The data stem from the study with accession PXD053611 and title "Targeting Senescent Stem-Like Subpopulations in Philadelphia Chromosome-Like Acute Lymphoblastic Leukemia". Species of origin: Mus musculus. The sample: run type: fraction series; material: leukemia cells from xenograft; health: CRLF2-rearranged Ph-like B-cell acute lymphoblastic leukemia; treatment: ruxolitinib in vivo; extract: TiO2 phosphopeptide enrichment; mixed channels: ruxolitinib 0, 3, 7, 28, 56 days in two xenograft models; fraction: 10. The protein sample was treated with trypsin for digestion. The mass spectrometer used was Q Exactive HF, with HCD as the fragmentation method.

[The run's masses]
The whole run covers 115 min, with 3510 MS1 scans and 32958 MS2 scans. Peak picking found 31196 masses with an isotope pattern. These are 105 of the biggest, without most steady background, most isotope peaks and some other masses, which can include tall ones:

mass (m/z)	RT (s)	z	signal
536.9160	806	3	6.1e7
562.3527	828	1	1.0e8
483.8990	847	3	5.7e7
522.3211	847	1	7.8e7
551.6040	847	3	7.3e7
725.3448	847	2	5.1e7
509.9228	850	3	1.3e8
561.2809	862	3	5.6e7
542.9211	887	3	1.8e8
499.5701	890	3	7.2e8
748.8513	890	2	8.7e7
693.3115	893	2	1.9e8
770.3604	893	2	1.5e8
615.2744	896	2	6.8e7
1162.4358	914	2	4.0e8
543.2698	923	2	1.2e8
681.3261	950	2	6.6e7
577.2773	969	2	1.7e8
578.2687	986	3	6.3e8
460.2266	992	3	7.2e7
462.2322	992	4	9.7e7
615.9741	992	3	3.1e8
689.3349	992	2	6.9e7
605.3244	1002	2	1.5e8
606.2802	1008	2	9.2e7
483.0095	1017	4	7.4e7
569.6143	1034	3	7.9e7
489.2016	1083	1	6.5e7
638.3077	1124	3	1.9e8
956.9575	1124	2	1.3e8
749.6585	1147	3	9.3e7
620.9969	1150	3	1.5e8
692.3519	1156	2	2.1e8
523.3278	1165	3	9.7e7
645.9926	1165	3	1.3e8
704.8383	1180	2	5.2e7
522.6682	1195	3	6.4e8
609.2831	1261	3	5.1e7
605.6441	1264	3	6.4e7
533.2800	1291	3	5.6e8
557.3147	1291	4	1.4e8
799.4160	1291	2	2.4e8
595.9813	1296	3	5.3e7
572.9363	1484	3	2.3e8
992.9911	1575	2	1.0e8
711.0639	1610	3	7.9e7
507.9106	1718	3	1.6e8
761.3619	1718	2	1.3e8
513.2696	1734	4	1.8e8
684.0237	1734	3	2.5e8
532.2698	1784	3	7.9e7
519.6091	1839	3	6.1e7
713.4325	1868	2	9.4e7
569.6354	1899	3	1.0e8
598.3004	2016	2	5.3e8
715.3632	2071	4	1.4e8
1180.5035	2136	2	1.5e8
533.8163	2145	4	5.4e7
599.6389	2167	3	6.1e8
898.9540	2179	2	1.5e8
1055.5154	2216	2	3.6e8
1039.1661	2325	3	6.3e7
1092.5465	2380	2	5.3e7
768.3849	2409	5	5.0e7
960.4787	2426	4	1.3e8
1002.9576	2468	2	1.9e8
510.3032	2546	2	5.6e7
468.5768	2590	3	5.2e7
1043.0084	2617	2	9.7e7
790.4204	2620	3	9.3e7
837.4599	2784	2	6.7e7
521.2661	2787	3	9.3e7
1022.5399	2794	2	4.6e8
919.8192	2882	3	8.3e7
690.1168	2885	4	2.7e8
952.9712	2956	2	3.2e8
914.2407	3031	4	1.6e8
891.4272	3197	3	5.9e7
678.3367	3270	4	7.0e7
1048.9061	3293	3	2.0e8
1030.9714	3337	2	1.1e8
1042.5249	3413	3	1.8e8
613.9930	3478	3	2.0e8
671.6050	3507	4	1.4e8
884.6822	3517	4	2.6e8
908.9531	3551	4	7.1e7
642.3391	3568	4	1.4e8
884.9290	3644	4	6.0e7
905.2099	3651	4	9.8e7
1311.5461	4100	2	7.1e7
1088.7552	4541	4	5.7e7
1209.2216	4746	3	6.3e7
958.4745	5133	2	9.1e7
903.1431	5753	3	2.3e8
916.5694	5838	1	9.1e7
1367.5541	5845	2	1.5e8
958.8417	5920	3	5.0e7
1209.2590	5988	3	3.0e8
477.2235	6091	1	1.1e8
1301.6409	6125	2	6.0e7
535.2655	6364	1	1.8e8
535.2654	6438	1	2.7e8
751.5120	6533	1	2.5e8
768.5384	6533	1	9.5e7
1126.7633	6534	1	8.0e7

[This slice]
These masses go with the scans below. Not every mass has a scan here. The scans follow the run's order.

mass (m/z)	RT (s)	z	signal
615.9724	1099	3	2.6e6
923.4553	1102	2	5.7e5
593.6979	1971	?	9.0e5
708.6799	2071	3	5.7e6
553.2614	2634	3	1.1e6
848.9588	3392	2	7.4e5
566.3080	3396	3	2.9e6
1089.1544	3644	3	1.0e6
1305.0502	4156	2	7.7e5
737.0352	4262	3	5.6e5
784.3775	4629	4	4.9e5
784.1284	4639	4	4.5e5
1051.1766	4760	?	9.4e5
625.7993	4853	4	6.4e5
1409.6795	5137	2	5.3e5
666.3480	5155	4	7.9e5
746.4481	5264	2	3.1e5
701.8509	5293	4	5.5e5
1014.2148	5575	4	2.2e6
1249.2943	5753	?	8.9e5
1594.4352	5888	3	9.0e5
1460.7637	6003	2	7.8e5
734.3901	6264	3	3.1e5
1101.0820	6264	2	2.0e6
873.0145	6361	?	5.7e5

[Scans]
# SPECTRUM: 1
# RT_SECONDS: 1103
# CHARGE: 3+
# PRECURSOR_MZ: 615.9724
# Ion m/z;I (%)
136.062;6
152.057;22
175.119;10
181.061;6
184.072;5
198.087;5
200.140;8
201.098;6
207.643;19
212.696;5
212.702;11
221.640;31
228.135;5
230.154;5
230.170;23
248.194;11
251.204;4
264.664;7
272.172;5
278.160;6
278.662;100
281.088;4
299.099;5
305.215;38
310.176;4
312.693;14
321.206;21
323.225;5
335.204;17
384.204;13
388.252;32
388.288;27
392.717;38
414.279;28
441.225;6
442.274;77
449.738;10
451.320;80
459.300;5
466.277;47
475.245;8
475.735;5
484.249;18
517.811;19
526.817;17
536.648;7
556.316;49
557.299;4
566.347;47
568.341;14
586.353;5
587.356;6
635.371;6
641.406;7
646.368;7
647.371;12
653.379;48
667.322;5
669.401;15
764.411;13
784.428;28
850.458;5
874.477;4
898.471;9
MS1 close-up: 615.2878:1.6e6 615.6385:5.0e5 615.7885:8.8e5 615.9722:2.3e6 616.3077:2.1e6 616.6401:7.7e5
Peptide call: (+304.21)-HNLDNS(+79.97)QSDK(+304.21)
Estimated probability: 99%
Other possibilities: none
Peak assignments: 200.14 int. NL-CO, 221.64 b1^2+, 228.14 int. NL, 278.66 b2^2+, 305.22 whole tag, 335.20 b3^2+, 384.20 b4-NH3^2+, 392.72 b4^2+, 414.28 a1, 441.23 b5-NH3^2+, 442.27 b1, 449.74 b5^2+, 451.32 y1, 484.25 b6-H3PO4^2+, 556.32 b2, 566.35 y2, 635.37 y3-H2O, 641.41 a3, 653.38 y3, 669.40 b3, 764.41 y4-NH3, 784.43 b4, 850.46 y5-H3PO4, 898.47 b5

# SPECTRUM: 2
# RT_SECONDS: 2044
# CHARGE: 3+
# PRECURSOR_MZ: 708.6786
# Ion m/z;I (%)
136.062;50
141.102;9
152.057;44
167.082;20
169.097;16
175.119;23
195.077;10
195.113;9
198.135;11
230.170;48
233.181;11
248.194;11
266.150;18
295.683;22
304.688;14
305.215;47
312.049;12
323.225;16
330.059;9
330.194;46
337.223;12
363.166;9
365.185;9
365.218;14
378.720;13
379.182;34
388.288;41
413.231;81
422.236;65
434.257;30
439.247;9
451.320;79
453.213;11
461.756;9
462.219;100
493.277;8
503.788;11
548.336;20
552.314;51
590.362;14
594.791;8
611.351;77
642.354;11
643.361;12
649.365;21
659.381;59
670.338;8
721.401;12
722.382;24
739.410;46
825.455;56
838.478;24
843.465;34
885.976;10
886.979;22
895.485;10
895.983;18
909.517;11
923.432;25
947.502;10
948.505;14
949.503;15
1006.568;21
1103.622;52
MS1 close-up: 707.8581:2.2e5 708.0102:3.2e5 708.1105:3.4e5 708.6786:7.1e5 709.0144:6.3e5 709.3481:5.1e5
Peptide call: (+304.21)-ERS(+79.97)PS(+79.97)PPAVQC(+57.02)K(+304.21)
Estimated probability: 99%
Other possibilities: none
Peak assignments: 141.10 int. PA-CO, 169.10 int. PA, 195.11 int. PP, 266.15 int. PPA, 295.68 b2^2+, 305.22 whole tag, 330.19 b3-H3PO4^2+, 365.22 int. PPAV, 378.72 b4-H3PO4^2+, 379.18 b3^2+, 434.26 b1, 451.32 y1, 462.22 b5-H3PO4^2+, 493.28 int. PPAVQ, 503.79 y6^2+, 552.31 y7^2+, 590.36 b2, 594.79 b8-H3PO4^2+, 611.35 y2, 659.38 b3-H3PO4, 721.40 y3-H2O, 722.38 y3-NH3, 739.41 y3, 838.48 y4, 909.52 y5, 923.43 b5-H3PO4, 1006.57 y6, 1103.62 y7

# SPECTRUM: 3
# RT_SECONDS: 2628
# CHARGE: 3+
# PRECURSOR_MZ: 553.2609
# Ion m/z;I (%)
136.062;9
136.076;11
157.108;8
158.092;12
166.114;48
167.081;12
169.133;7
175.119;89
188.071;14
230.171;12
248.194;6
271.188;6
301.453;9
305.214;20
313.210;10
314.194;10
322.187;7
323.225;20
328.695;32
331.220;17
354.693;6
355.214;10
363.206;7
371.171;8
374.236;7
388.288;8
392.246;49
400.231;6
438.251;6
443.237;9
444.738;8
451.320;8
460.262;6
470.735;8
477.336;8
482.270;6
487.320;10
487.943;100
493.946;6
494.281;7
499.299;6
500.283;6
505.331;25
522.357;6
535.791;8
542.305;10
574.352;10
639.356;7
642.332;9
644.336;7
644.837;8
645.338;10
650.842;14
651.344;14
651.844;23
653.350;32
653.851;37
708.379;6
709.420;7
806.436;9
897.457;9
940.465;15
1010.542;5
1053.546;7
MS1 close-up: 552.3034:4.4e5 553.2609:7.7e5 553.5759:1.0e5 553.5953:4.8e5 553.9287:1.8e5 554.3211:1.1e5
Peptide call: (+304.21)-SLS(+79.97)YS(+79.97)PVERR
Estimated probability: 95%
Other possibilities: none
Peak assignments: 136.08 Y immonium, 157.11 y1-H2O, 158.09 y1-NH3, 166.11 y2^2+, 175.12 y1, 305.21 whole tag, 313.21 y2-H2O, 314.19 y2-NH3, 328.70 y5^2+, 331.22 y2, 363.21 y6-H3PO4^2+, 392.25 b1, 443.24 y3-NH3, 444.74 y7-H3PO4^2+, 460.26 y3, 477.34 a2, 482.27 int. PVER, 487.32 b2-H2O, 505.33 b2, 542.31 y4-NH3, 574.35 b3-H3PO4, 639.36 y5-NH3, 644.34 a3

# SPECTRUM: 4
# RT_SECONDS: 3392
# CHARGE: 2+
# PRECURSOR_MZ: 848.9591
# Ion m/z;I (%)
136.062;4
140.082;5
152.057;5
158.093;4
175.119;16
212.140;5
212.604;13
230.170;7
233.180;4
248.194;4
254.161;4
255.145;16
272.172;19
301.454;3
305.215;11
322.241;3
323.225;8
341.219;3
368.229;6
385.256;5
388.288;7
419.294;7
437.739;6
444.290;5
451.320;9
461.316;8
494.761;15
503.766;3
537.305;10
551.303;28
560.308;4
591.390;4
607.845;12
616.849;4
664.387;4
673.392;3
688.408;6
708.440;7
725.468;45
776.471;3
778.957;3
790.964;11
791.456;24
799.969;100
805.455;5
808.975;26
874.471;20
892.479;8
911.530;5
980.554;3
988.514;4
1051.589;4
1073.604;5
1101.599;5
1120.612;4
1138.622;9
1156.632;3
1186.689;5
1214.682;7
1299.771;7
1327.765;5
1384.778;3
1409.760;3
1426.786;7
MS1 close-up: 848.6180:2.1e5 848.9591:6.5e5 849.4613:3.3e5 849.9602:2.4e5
Peptide call: (+304.21)-RSAS(+79.97)ADNLILPR
Estimated probability: 95%
Other possibilities: none
Peak assignments: 158.09 y1-NH3, 175.12 y1, 254.16 y2-H2O, 255.15 y2-NH3, 272.17 y2, 305.22 whole tag, 341.22 int. NLI, 368.23 y3-NH3, 385.26 y3, 437.74 b6-H3PO4^2+, 461.32 b1, 494.76 b7-H3PO4^2+, 551.30 b8-H3PO4^2+, 591.39 a3, 607.85 b9-H3PO4^2+, 664.39 b10-H3PO4^2+, 688.41 b4-H3PO4, 708.44 y6-NH3, 725.47 y6, 799.97 parent-H3PO4^2+, 874.47 b6-H3PO4, 911.53 y8, 980.55 y9-H3PO4, 988.51 b7-H3PO4, 1051.59 y10-H3PO4, 1101.60 b8-H3PO4, 1138.62 y11-H3PO4, 1214.68 b9-H3PO4, 1327.77 b10-H3PO4

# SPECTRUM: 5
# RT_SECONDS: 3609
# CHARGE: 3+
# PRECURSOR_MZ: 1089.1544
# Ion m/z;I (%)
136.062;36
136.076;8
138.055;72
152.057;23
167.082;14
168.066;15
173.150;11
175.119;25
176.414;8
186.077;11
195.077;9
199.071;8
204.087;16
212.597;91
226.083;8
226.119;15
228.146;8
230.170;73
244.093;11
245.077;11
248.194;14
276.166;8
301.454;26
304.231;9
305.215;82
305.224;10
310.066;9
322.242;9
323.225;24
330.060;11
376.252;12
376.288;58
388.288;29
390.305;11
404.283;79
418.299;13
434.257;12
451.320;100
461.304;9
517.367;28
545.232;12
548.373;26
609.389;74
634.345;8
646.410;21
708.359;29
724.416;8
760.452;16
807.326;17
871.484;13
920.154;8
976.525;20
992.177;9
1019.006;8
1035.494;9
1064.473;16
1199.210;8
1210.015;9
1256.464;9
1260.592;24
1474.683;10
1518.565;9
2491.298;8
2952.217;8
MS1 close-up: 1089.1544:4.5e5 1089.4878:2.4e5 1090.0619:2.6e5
Peptide call: (+304.21)-VIENTDGS(+79.97)EEEM(+15.99)DARDSDFN(+0.98)GTK(+304.21) via the M+1 peak
Estimated probability: 70%
Other possibilities: none
Peak assignments: 305.22 whole tag, 376.29 a1, 404.28 b1, 451.32 y1, 517.37 b2, 609.39 y3, 646.41 b3, 708.36 y10^2+, 724.42 y4, 760.45 b4, 871.48 y5, 976.53 b6

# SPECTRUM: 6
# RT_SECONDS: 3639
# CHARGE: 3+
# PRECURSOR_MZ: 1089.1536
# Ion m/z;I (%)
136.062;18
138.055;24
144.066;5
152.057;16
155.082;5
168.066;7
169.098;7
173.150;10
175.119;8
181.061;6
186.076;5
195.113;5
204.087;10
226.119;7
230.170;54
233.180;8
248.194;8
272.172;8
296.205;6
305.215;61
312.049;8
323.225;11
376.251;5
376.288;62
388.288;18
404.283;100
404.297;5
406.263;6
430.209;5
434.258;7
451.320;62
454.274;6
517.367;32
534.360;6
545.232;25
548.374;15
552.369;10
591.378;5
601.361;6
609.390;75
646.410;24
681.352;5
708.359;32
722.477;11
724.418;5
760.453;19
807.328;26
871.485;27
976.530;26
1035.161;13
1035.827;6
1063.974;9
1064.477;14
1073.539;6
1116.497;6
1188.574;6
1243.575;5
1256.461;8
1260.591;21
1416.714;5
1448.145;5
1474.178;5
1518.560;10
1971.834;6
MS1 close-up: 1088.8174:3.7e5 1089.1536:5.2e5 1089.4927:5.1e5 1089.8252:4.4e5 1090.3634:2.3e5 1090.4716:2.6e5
Peptide call: (+304.21)-VIENTDGS(+79.97)EEEM(+15.99)DARDSDFN(+0.98)GTK(+304.21) via the M+1 peak
Estimated probability: 90%
Other possibilities: none
Peak assignments: 305.22 whole tag, 376.29 a1, 404.28 b1, 451.32 y1, 517.37 b2, 534.36 y2-H2O, 552.37 y2, 591.38 y3-H2O, 609.39 y3, 646.41 b3, 708.36 y10^2+, 724.42 y4, 760.45 b4, 871.49 y5, 976.53 b6, 1073.54 y7, 1188.57 y8

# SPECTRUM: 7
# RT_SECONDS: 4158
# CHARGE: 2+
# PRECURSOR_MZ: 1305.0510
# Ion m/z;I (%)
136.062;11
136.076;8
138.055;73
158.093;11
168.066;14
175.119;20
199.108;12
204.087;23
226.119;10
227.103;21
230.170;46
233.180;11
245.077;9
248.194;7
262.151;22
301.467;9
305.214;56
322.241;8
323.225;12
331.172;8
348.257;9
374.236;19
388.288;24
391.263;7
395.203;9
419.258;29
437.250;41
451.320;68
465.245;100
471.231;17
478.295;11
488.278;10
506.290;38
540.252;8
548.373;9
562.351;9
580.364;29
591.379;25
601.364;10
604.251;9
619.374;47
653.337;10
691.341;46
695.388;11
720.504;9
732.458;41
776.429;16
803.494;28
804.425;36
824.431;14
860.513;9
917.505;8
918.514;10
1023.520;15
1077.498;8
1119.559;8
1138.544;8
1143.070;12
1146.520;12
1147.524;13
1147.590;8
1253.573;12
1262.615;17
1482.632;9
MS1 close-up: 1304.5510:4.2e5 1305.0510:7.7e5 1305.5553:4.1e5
Peptide call: (+304.21)-C(+57.02)PEILSDES(+79.97)SS(+79.97)DEDEK(+304.21) via the M+1 peak
Estimated probability: 20%
Other possibilities: (+304.21)-C(+57.02)PEILSDES(+79.97)S(+79.97)SDEDEK(+304.21) via the M+1 peak (20%); (+304.21)-C(+57.02)PEILS(+79.97)DES(+79.97)SSDEDEK(+304.21) via the M+1 peak (15%); (+304.21)-C(+57.02)PEILSDESS(+79.97)S(+79.97)DEDEK(+304.21) via the M+1 peak (15%)
These differ only in where the modification sits.
Peak assignments (top candidate): 305.21 whole tag, 437.25 a1, 451.32 y1, 465.25 b1, 562.35 y2-H2O, 580.36 y2, 691.34 b3, 695.39 y3, 776.43 a4, 804.43 b4, 824.43 y4, 917.51 b5, 918.51 b5 M+1, 1119.56 b7

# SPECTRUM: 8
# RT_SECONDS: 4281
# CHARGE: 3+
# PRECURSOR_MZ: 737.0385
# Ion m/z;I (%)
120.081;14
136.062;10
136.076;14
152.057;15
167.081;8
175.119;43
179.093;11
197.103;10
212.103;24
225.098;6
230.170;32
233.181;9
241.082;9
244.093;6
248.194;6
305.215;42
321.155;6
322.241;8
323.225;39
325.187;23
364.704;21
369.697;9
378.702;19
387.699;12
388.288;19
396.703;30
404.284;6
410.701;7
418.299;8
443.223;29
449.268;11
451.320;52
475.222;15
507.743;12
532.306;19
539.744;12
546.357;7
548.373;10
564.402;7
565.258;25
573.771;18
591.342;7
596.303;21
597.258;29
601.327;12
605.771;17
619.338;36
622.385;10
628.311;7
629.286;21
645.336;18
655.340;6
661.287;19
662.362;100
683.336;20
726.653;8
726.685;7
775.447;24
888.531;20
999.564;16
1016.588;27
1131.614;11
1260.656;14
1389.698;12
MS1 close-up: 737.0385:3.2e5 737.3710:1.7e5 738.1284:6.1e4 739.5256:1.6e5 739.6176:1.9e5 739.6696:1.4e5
Peptide call: (+304.21)-SGM(+15.99)SHEEDQLIPNLYR
Estimated probability: 99%
Other possibilities: none
Peak assignments: 136.08 Y immonium, 175.12 y1, 305.22 whole tag, 321.16 y2-NH3, 325.19 int. IPN, 410.70 b5^2+, 449.27 b2, 475.22 b6^2+, 532.31 b3-CH4SO, 539.74 b7^2+, 596.30 b3, 597.26 b8^2+, 619.34 b4-CH4SO, 645.34 y5-NH3, 655.34 a4, 661.29 b9^2+, 662.36 y5, 683.34 b4, 775.45 y6, 888.53 y7, 999.56 y8-NH3, 1016.59 y8, 1131.61 y9, 1260.66 y10, 1389.70 y11

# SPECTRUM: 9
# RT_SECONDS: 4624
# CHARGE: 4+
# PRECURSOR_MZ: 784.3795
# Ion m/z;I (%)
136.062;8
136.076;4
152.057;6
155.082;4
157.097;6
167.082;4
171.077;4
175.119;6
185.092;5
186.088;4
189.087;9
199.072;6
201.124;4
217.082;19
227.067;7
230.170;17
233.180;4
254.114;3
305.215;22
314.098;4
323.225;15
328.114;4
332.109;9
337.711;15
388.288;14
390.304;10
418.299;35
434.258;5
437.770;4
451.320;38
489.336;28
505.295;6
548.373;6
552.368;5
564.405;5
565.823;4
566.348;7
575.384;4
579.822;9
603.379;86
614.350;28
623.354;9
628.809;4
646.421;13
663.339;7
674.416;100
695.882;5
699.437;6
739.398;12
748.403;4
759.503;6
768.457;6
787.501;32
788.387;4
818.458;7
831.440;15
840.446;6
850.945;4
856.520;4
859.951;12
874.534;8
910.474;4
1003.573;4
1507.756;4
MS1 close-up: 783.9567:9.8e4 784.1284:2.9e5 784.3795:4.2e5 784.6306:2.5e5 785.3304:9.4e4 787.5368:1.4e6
Peptide call: (+304.21)-LANALSEDT(+79.97)GPSSYPSHRS(+79.97)FTK(+304.21) via the M+1 peak
Estimated probability: 55%
Other possibilities: (+304.21)-LANALSEDTGPSSY(+79.97)PSHRS(+79.97)FTK(+304.21) via the M+1 peak (10%); (+304.21)-LANALSEDTGPSSYPS(+79.97)HRS(+79.97)FTK(+304.21) via the M+1 peak (10%); (+304.21)-LANALSEDT(+79.97)GPSSYPS(+79.97)HRSFTK(+304.21) via the M+1 peak (5%)
These differ only in where the modification sits.
Peak assignments (top candidate): 136.08 Y immonium, 155.08 int. GP, 157.10 int. PS-CO, 167.08 int. PS-H2O, 185.09 int. PS, 186.09 int. AN, 189.09 int. SE-CO, 199.07 int. SE-H2O, 201.12 int. LS, 217.08 int. SE, 305.22 whole tag, 314.10 int. SED-H2O, 332.11 int. SED, 390.30 a1, 418.30 b1, 451.32 y1, 489.34 b2, 552.37 y2, 575.38 a3, 603.38 b3, 623.35 y8-H3PO4^2+, 646.42 a4, 663.34 y8-H2O^2+, 674.42 b4, 699.44 y3, 748.40 y10-H3PO4^2+, 759.50 a5, 768.46 y4-H3PO4, 787.50 b5, 788.39 y10-H2O^2+, 840.45 y12-H3PO4^2+, 856.52 b6-H2O, 874.53 b6, 1003.57 b7

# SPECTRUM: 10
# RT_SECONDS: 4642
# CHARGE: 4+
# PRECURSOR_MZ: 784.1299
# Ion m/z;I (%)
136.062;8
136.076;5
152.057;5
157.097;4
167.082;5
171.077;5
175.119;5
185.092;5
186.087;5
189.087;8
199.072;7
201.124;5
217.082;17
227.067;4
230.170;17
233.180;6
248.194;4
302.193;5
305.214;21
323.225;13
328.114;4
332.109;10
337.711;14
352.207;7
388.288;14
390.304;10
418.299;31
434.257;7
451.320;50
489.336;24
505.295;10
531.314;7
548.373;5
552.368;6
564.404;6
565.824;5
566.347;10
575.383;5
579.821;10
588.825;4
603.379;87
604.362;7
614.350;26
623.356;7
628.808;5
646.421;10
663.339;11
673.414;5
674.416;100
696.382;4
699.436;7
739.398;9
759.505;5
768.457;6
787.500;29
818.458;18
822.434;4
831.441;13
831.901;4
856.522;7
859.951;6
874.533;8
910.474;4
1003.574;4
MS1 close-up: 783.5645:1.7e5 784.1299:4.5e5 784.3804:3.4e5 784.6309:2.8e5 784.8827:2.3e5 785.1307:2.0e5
Peptide call: (+304.21)-LANALSEDTGPSSYPS(+79.97)HRS(+79.97)FTK(+304.21)
Estimated probability: 35%
Other possibilities: (+304.21)-LANALSEDTGPSSY(+79.97)PSHRS(+79.97)FTK(+304.21) (35%); (+304.21)-LANALSEDTGPSS(+79.97)YPSHRS(+79.97)FTK(+304.21) (10%); (+304.21)-LANALSEDTGPS(+79.97)SYPSHRS(+79.97)FTK(+304.21) (10%)
These differ only in where the modification sits.
Peak assignments (top candidate): 136.08 Y immonium, 157.10 int. PS-CO, 167.08 int. PS-H2O, 185.09 int. PS, 186.09 int. AN, 189.09 int. SE-CO, 199.07 int. SE-H2O, 201.12 int. LS, 217.08 int. SE, 305.21 whole tag, 332.11 int. SED, 390.30 a1, 418.30 b1, 451.32 y1, 489.34 b2, 531.31 y6-H3PO4^2+, 552.37 y2, 575.38 a3, 603.38 b3, 646.42 a4, 663.34 y8-H3PO4^2+, 674.42 b4, 699.44 y3, 759.51 a5, 768.46 y4-H3PO4, 787.50 b5, 831.90 y11-H3PO4^2+, 856.52 b6-H2O, 874.53 b6, 1003.57 b7

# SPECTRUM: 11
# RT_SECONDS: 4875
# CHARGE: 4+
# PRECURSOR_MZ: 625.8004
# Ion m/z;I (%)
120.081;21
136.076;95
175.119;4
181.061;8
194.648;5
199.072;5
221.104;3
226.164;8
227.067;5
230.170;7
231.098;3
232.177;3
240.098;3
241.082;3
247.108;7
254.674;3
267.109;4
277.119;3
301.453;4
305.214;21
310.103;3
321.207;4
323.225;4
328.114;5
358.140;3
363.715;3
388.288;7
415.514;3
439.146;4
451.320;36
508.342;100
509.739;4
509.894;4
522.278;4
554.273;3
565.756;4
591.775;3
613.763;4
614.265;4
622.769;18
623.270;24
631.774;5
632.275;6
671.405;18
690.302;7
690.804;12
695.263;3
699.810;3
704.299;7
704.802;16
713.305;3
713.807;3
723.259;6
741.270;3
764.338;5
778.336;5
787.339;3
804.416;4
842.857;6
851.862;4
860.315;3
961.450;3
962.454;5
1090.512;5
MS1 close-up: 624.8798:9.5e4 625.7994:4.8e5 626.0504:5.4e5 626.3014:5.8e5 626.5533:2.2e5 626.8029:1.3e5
Peptide call: EDTEEHHLRDYFEQYGK(+304.21)
Estimated probability: 85%
Other possibilities: none
Peak assignments: 120.08 F immonium, 136.08 Y immonium, 226.16 y1^2+, 227.07 b2-H2O, 231.10 int. TE, 254.67 y2^2+, 267.11 int. EH, 277.12 int. FE, 305.21 whole tag, 328.11 b3-H2O, 451.32 y1, 508.34 y2, 522.28 int. HLRD, 622.77 b10-H2O^2+, 623.27 b10-H2O^2+ M+1, 631.77 b10^2+, 632.28 b10^2+ M+1, 671.41 y3, 704.30 b11-H2O^2+, 713.31 b11^2+, 713.81 b11^2+ M+1, 723.26 b6-H2O, 741.27 b6, 860.32 b7-H2O

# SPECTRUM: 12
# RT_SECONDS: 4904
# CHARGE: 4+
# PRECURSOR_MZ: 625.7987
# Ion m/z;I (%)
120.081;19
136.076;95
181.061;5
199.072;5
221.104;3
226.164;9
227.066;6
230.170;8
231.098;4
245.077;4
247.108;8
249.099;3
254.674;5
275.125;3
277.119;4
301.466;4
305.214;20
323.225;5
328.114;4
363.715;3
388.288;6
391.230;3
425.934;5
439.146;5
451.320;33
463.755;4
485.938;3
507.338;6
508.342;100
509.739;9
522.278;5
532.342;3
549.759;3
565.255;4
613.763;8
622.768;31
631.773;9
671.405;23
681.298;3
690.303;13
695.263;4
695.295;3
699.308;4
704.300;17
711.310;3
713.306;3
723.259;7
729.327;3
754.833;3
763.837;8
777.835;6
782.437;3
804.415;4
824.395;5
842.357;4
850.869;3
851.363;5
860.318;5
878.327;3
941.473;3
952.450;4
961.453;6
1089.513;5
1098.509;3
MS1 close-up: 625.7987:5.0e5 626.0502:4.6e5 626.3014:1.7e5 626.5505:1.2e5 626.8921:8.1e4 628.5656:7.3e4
The same precursor as scan 11 and at about the same time. Shared peaks include that scan's b10^2+, b11^2+, y1, y1^2+, y2, y2^2+ and y3.
Peptide call: EDTEEHHLRDYFEQYGK(+304.21)
Estimated probability: 99%
Other possibilities: none
Peak assignments: 120.08 F immonium, 136.08 Y immonium, 226.16 y1^2+, 227.07 b2-H2O, 231.10 int. TE, 245.08 b2, 254.67 y2^2+, 275.13 int. HH, 277.12 int. FE, 305.21 whole tag, 328.11 b3-H2O, 451.32 y1, 508.34 y2, 522.28 int. HLRD, 565.26 b9-H2O^2+, 622.77 b10-H2O^2+, 631.77 b10^2+, 671.41 y3, 704.30 b11-H2O^2+, 713.31 b11^2+, 723.26 b6-H2O, 777.84 b12-H2O^2+, 782.44 y4-NH3, 842.36 b13-H2O^2+, 851.36 b13^2+, 860.32 b7-H2O, 878.33 b7

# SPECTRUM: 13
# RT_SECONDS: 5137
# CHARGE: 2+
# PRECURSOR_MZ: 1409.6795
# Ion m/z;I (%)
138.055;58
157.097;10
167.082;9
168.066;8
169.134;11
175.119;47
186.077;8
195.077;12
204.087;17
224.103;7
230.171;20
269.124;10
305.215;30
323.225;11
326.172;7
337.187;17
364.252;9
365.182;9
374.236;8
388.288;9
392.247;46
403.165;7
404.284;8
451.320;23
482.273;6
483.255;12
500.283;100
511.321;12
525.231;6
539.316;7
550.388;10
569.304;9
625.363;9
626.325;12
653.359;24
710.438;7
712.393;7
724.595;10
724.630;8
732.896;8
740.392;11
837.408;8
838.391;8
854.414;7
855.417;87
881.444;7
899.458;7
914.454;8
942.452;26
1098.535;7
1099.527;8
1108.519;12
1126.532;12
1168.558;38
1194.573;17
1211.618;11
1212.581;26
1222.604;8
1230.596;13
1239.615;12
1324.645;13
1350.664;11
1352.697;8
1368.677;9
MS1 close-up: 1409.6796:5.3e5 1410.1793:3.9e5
Peptide call: (+304.21)-SFNSDSPSIIGVPSETQTS(+79.97)PVER
Estimated probability: 98%
Other possibilities: none
Peak assignments: 157.10 int. GV, 175.12 y1, 305.22 whole tag, 326.17 int. PVE, 364.25 a1, 392.25 b1, 482.27 y4-H2O, 483.26 y4-NH3, 500.28 y4, 511.32 a2, 539.32 b2, 569.30 y5-H3PO4, 625.36 a3, 653.36 b3, 712.39 a4, 740.39 b4, 837.41 b5-H2O, 838.39 b5-NH3, 855.42 b5, 899.46 y8-H3PO4, 914.45 a6, 942.45 b6, 1098.54 a8, 1108.52 b8-H2O, 1126.53 b8, 1211.62 a9, 1212.58 y11-H3PO4, 1239.62 b9, 1352.70 b10, 1368.68 y13-H3PO4

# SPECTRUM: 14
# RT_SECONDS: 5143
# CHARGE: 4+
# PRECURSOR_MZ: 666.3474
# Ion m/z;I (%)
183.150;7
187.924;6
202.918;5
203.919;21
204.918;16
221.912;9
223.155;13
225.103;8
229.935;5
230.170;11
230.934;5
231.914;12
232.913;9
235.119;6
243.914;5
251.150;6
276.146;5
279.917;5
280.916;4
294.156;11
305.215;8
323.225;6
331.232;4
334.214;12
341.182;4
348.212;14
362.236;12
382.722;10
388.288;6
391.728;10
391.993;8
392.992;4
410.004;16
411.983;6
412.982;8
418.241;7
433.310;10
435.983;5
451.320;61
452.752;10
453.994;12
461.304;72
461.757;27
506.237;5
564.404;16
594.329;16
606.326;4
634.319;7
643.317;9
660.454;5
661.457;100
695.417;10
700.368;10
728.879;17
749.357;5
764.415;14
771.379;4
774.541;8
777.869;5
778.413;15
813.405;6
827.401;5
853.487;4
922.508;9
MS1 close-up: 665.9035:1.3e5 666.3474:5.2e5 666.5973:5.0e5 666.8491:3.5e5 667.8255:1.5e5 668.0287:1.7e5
Peptide call: (+304.21)-GVPHSAS(+79.97)PVS(+79.97)PDGVHIPLK(+304.21)
Estimated probability: 80%
Other possibilities: (+304.21)-GVPHS(+79.97)ASPVS(+79.97)PDGVHIPLK(+304.21) (15%)
These differ only in where the modification sits.
Peak assignments (top candidate): 223.16 int. HI-CO, 235.12 int. PH, 251.15 int. HI, 294.16 int. GVH, 305.22 whole tag, 331.23 y3^2+, 348.21 b4^2+, 362.24 b1, 382.72 b5-H2O^2+, 391.73 b5^2+, 418.24 b6-H2O^2+, 433.31 a2, 451.32 y1, 461.30 b2, 461.76 b7-H3PO4^2+, 506.24 int. PDGVH, 564.40 y2, 643.32 b10-H3PO4^2+, 661.46 y3, 695.42 b4, 749.36 b12-H3PO4^2+, 764.42 y11-H2O^2+, 774.54 y4, 777.87 b13-H3PO4^2+, 827.40 b14-H3PO4^2+, 853.49 b6, 922.51 b7-H3PO4

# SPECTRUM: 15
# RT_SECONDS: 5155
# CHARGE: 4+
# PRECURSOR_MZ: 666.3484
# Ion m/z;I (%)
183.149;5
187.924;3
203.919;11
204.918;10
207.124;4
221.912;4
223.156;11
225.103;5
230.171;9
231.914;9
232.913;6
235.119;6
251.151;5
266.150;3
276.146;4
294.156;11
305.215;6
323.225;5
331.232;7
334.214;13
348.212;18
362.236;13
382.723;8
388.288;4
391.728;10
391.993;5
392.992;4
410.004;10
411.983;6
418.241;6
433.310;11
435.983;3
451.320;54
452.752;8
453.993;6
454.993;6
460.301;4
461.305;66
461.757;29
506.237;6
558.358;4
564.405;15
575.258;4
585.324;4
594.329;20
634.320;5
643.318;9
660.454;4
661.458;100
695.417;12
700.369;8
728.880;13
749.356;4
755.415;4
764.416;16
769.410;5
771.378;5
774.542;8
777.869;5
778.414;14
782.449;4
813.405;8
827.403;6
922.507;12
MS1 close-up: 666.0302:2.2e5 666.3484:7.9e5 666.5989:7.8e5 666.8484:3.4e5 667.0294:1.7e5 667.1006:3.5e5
Peptide call: (+304.21)-GVPHSAS(+79.97)PVS(+79.97)PDGVHIPLK(+304.21)
Estimated probability: 85%
Other possibilities: (+304.21)-GVPHS(+79.97)ASPVS(+79.97)PDGVHIPLK(+304.21) (10%)
These differ only in where the modification sits.
Peak assignments (top candidate): 207.12 int. PH-CO, 223.16 int. HI-CO, 235.12 int. PH, 251.15 int. HI, 294.16 int. GVH, 305.22 whole tag, 331.23 y3^2+, 348.21 b4^2+, 362.24 b1, 382.72 b5-H2O^2+, 391.73 b5^2+, 418.24 b6-H2O^2+, 433.31 a2, 451.32 y1, 461.31 b2, 461.76 b7-H3PO4^2+, 506.24 int. PDGVH, 558.36 b3, 564.41 y2, 643.32 b10-H3PO4^2+, 661.46 y3, 695.42 b4, 749.36 b12-H3PO4^2+, 764.42 y11-H2O^2+, 774.54 y4, 777.87 b13-H3PO4^2+, 782.45 b5, 827.40 b14-H3PO4^2+, 922.51 b7-H3PO4

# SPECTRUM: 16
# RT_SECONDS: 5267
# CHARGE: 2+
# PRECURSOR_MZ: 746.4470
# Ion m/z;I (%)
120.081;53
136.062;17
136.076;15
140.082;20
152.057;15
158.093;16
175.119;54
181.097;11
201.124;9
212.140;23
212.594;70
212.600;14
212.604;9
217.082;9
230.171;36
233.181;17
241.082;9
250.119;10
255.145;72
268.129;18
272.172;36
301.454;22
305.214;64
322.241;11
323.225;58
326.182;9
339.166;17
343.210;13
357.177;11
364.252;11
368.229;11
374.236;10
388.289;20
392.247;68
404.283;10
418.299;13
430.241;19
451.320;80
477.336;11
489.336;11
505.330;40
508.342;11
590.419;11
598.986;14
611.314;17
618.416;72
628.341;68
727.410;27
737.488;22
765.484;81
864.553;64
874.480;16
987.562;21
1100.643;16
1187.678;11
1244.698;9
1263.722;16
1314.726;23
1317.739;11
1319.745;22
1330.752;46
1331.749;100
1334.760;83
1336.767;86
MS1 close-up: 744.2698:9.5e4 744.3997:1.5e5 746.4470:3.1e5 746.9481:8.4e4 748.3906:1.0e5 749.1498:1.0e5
Peptide call: (+304.21)-SILFVPTSAPR
Estimated probability: 99%
Other possibilities: none
Peak assignments: 120.08 F immonium, 158.09 y1-NH3, 175.12 y1, 255.15 y2-NH3, 272.17 y2, 305.21 whole tag, 326.18 y3-NH3, 343.21 y3, 357.18 int. PTSA, 364.25 a1, 392.25 b1, 430.24 y4, 477.34 a2, 505.33 b2, 590.42 a3, 611.31 y6-NH3, 618.42 b3, 628.34 y6, 727.41 y7, 737.49 a4, 765.48 b4, 864.55 b5, 874.48 y8, 987.56 y9, 1100.64 y10

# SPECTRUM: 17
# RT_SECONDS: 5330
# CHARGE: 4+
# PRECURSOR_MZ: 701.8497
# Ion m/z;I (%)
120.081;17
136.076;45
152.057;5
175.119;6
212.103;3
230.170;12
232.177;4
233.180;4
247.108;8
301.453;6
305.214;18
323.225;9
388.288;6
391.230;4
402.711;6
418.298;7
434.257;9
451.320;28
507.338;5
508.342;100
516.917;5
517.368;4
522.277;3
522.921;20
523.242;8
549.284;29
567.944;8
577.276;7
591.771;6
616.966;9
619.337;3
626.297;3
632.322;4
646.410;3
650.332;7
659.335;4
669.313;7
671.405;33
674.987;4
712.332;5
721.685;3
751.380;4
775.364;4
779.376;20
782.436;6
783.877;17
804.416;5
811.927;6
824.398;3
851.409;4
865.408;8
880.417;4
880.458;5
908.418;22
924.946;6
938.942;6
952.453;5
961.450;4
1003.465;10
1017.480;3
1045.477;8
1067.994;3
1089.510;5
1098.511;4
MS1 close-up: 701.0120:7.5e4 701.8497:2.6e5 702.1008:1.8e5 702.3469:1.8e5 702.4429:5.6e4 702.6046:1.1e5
Relative to scan 11, this peptide measures about 304.20 Da heavier. Shared peaks include scan 11's y1, y2 and y3. Moved by the same mass, divided by the ion's charge: that scan's b6 to 1045.48, b10^2+ to 783.88, b11^2+ to 865.41.
Peptide call: (+304.21)-EDTEEHHLRDYFEQYGK(+304.21)
Estimated probability: 99%
Other possibilities: none
Peak assignments: 120.08 F immonium, 136.08 Y immonium, 305.21 whole tag, 434.26 b1, 451.32 y1, 508.34 y2, 522.28 int. HLRD, 522.92 b10^3+, 523.24 b6^2+, 549.28 b2, 577.28 b11^3+, 591.77 b7^2+, 626.30 b12^3+, 632.32 b3-H2O, 650.33 b3, 669.31 b13^3+, 671.41 y3, 751.38 a4, 775.36 b10-NH3^2+, 779.38 b4, 782.44 y4-NH3, 783.88 b10^2+, 811.93 y10^2+, 865.41 b11^2+, 880.42 a5, 880.46 y11^2+, 908.42 b5, 938.94 b12^2+, 1003.47 b13^2+, 1017.48 a6, 1045.48 b6

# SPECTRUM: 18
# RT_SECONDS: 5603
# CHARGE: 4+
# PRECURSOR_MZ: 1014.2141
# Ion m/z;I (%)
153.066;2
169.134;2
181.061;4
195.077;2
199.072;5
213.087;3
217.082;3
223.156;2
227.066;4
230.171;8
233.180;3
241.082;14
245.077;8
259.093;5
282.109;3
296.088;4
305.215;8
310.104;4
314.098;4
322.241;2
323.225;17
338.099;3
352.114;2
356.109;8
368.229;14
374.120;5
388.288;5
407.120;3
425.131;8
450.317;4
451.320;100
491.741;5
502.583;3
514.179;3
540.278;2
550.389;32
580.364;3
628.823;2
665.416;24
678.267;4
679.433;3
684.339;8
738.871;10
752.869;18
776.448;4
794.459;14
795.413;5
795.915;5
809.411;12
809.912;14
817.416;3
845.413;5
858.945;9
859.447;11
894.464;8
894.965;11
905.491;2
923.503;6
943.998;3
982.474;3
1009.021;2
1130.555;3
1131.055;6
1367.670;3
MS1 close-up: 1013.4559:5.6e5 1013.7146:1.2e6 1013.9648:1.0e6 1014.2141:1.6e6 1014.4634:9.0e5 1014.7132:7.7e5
Peptide call: none found

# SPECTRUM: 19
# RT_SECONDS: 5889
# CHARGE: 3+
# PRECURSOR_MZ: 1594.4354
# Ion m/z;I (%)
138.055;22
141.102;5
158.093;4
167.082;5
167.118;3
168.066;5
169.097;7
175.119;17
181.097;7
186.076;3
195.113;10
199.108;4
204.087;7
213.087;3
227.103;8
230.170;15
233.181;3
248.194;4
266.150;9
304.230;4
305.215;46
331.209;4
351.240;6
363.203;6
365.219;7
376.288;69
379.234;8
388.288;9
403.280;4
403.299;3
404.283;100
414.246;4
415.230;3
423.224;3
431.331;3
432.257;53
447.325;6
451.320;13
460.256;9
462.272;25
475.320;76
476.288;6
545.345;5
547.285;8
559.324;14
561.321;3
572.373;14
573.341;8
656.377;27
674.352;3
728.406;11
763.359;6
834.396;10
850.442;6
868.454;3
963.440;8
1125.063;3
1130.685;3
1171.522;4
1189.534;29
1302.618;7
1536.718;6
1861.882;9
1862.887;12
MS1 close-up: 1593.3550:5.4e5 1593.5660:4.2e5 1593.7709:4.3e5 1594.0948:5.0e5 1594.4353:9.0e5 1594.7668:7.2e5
Peptide call: (+304.21)-VAPPPPALT(+79.97)PDSQTVDSSC(+57.02)K(+304.21)T(+79.97)PEVSFLPEEASEDTGVR via the M+2 peak
Estimated probability: 30%
Other possibilities: (+304.21)-VAPPPPALT(+79.97)PDSQTVDS(+79.97)SC(+57.02)K(+304.21)TPEVSFLPEEASEDTGVR via the M+2 peak (10%); (+304.21)-VAPPPPALT(+79.97)PDS(+79.97)QTVDSSC(+57.02)K(+304.21)TPEVSFLPEEASEDTGVR via the M+2 peak (10%); (+304.21)-VAPPPPALT(+79.97)PDSQTVDSS(+79.97)C(+57.02)K(+304.21)TPEVSFLPEEASEDTGVR via the M+2 peak (10%)
These differ only in where the modification sits.
Peak assignments (top candidate): 141.10 int. AP-CO, 158.09 y1-NH3, 167.12 int. PP-CO, 169.10 int. AP, 175.12 y1, 195.11 int. PP, 199.11 int. PE-CO, 213.09 int. PD, 227.10 int. PE, 266.15 int. APP, 305.22 whole tag, 331.21 y3, 363.20 int. APPP, 376.29 a1, 379.23 int. PPAL, 404.28 b1, 414.25 y4-H2O, 415.23 y4-NH3, 432.26 y4, 447.33 a2, 460.26 int. PPPPA, 475.32 b2, 476.29 int. PPPAL, 547.29 y5, 572.37 b3, 573.34 int. PPPPAL, 763.36 y7, 834.40 y8, 963.44 y9, 1130.69 b9-H3PO4, 1171.52 y11-H2O, 1189.53 y11, 1302.62 y12, 1536.72 y14, 1861.88 y17, 1862.89 y17 M+1

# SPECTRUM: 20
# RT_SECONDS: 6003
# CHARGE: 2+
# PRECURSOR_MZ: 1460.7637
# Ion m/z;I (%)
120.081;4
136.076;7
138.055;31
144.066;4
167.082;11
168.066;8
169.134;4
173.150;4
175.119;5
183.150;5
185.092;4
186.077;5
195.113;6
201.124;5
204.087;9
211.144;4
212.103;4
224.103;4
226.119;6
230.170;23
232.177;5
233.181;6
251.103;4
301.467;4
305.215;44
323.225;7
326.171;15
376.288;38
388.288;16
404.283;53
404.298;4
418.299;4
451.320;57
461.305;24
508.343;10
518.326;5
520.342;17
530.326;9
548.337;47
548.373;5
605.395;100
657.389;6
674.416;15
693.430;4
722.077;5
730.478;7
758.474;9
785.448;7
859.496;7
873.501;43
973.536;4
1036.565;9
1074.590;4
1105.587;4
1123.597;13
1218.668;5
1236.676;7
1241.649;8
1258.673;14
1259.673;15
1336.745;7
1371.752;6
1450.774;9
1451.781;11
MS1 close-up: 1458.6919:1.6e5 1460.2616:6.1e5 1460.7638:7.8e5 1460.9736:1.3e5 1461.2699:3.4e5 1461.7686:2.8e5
Peptide call: (+304.21)-VGSPLDYSLVDLPSTNGQS(+79.97)PGK(+304.21) via the M+1 peak
Estimated probability: 99%
Other possibilities: none
Peak assignments: 136.08 Y immonium, 167.08 int. SP-H2O, 183.15 int. PL-CO, 185.09 int. SP, 201.12 int. SL, 211.14 int. PL, 251.10 int. YS, 305.22 whole tag, 326.17 int. PLD, 376.29 a1, 404.28 b1, 451.32 y1, 461.31 b2, 508.34 y2, 520.34 a3, 530.33 b3-H2O, 548.34 b3, 605.40 y3, 674.42 y4-H3PO4, 730.48 a5, 758.47 b5, 859.50 y6-H3PO4, 873.50 b6, 973.54 y7-H3PO4, 1036.57 b7, 1074.59 y8-H3PO4, 1105.59 b8-H2O, 1123.60 b8, 1218.67 b9-H2O, 1236.68 b9, 1258.67 y10-H3PO4, 1259.67 y10-H3PO4 M+1, 1371.75 y11-H3PO4, 1450.77 b11, 1451.78 b11 M+1

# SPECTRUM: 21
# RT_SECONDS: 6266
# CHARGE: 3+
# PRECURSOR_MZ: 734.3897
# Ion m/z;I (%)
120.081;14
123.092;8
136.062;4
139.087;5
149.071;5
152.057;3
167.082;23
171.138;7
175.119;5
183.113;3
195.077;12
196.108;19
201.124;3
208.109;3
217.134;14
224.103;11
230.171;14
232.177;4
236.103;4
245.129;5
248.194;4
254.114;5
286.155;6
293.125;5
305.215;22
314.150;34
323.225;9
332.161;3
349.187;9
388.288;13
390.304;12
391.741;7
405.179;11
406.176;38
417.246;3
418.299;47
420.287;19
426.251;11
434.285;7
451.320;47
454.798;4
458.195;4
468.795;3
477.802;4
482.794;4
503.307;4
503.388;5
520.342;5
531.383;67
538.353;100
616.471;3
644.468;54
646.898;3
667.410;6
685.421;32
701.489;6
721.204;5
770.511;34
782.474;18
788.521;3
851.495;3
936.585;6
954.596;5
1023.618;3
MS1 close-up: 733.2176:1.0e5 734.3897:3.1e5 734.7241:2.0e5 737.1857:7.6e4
Peptide call: (+304.21)-LLLGS(+79.97)PSSLS(+79.97)PFSK(+304.21)
Estimated probability: 85%
Other possibilities: (+304.21)-LLLGSPS(+79.97)SLS(+79.97)PFSK(+304.21) (10%)
These differ only in where the modification sits.
Peak assignments (top candidate): 120.08 F immonium, 183.11 int. SL-H2O, 201.12 int. SL, 217.13 int. PF-CO, 245.13 int. PF, 305.22 whole tag, 314.15 int. PFS-H2O, 332.16 int. PFS, 390.30 a1, 391.74 y4^2+, 418.30 b1, 426.25 y5-H3PO4^2+, 451.32 y1, 482.79 y6-H3PO4^2+, 503.39 a2, 520.34 y2-H2O, 531.38 b2, 538.35 y2, 616.47 a3, 644.47 b3, 667.41 y3-H2O, 685.42 y3, 701.49 b4, 770.51 b5-H3PO4, 782.47 y4, 851.50 y5-H3PO4, 954.60 b7-H3PO4

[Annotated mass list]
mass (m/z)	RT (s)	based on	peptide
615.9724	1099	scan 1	(+304.21)-HNLDNS(+79.97)QSDK(+304.21)
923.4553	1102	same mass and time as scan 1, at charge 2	(+304.21)-HNLDNS(+79.97)QSDK(+304.21)
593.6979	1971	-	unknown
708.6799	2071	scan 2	(+304.21)-ERS(+79.97)PS(+79.97)PPAVQC(+57.02)K(+304.21)
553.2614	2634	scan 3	(+304.21)-SLS(+79.97)YS(+79.97)PVERR
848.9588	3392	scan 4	(+304.21)-RSAS(+79.97)ADNLILPR
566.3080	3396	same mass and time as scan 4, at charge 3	(+304.21)-RSAS(+79.97)ADNLILPR
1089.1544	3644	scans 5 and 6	(+304.21)-VIENTDGS(+79.97)EEEM(+15.99)DARDSDFN(+0.98)GTK(+304.21) via the M+1 peak
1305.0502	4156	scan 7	(+304.21)-C(+57.02)PEILSDES(+79.97)SS(+79.97)DEDEK(+304.21) via the M+1 peak (only a guess)
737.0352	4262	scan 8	(+304.21)-SGM(+15.99)SHEEDQLIPNLYR
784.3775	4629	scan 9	(+304.21)-LANALSEDT(+79.97)GPSSYPSHRS(+79.97)FTK(+304.21) via the M+1 peak (uncertain)
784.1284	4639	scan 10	(+304.21)-LANALSEDTGPSSYPS(+79.97)HRS(+79.97)FTK(+304.21) (site uncertain)
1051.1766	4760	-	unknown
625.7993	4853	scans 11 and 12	EDTEEHHLRDYFEQYGK(+304.21)
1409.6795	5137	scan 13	(+304.21)-SFNSDSPSIIGVPSETQTS(+79.97)PVER
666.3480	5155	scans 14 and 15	(+304.21)-GVPHSAS(+79.97)PVS(+79.97)PDGVHIPLK(+304.21) (site uncertain)
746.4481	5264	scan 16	(+304.21)-SILFVPTSAPR
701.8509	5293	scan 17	(+304.21)-EDTEEHHLRDYFEQYGK(+304.21)
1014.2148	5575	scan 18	unknown
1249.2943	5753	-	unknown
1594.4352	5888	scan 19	(+304.21)-VAPPPPALT(+79.97)PDSQTVDSSC(+57.02)K(+304.21)T(+79.97)PEVSFLPEEASEDTGVR via the M+2 peak (only a guess)
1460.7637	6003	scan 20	(+304.21)-VGSPLDYSLVDLPSTNGQS(+79.97)PGK(+304.21) via the M+1 peak
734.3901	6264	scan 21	(+304.21)-LLLGS(+79.97)PSSLS(+79.97)PFSK(+304.21) (site uncertain)
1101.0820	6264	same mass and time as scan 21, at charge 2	(+304.21)-LLLGS(+79.97)PSSLS(+79.97)PFSK(+304.21) (site uncertain)
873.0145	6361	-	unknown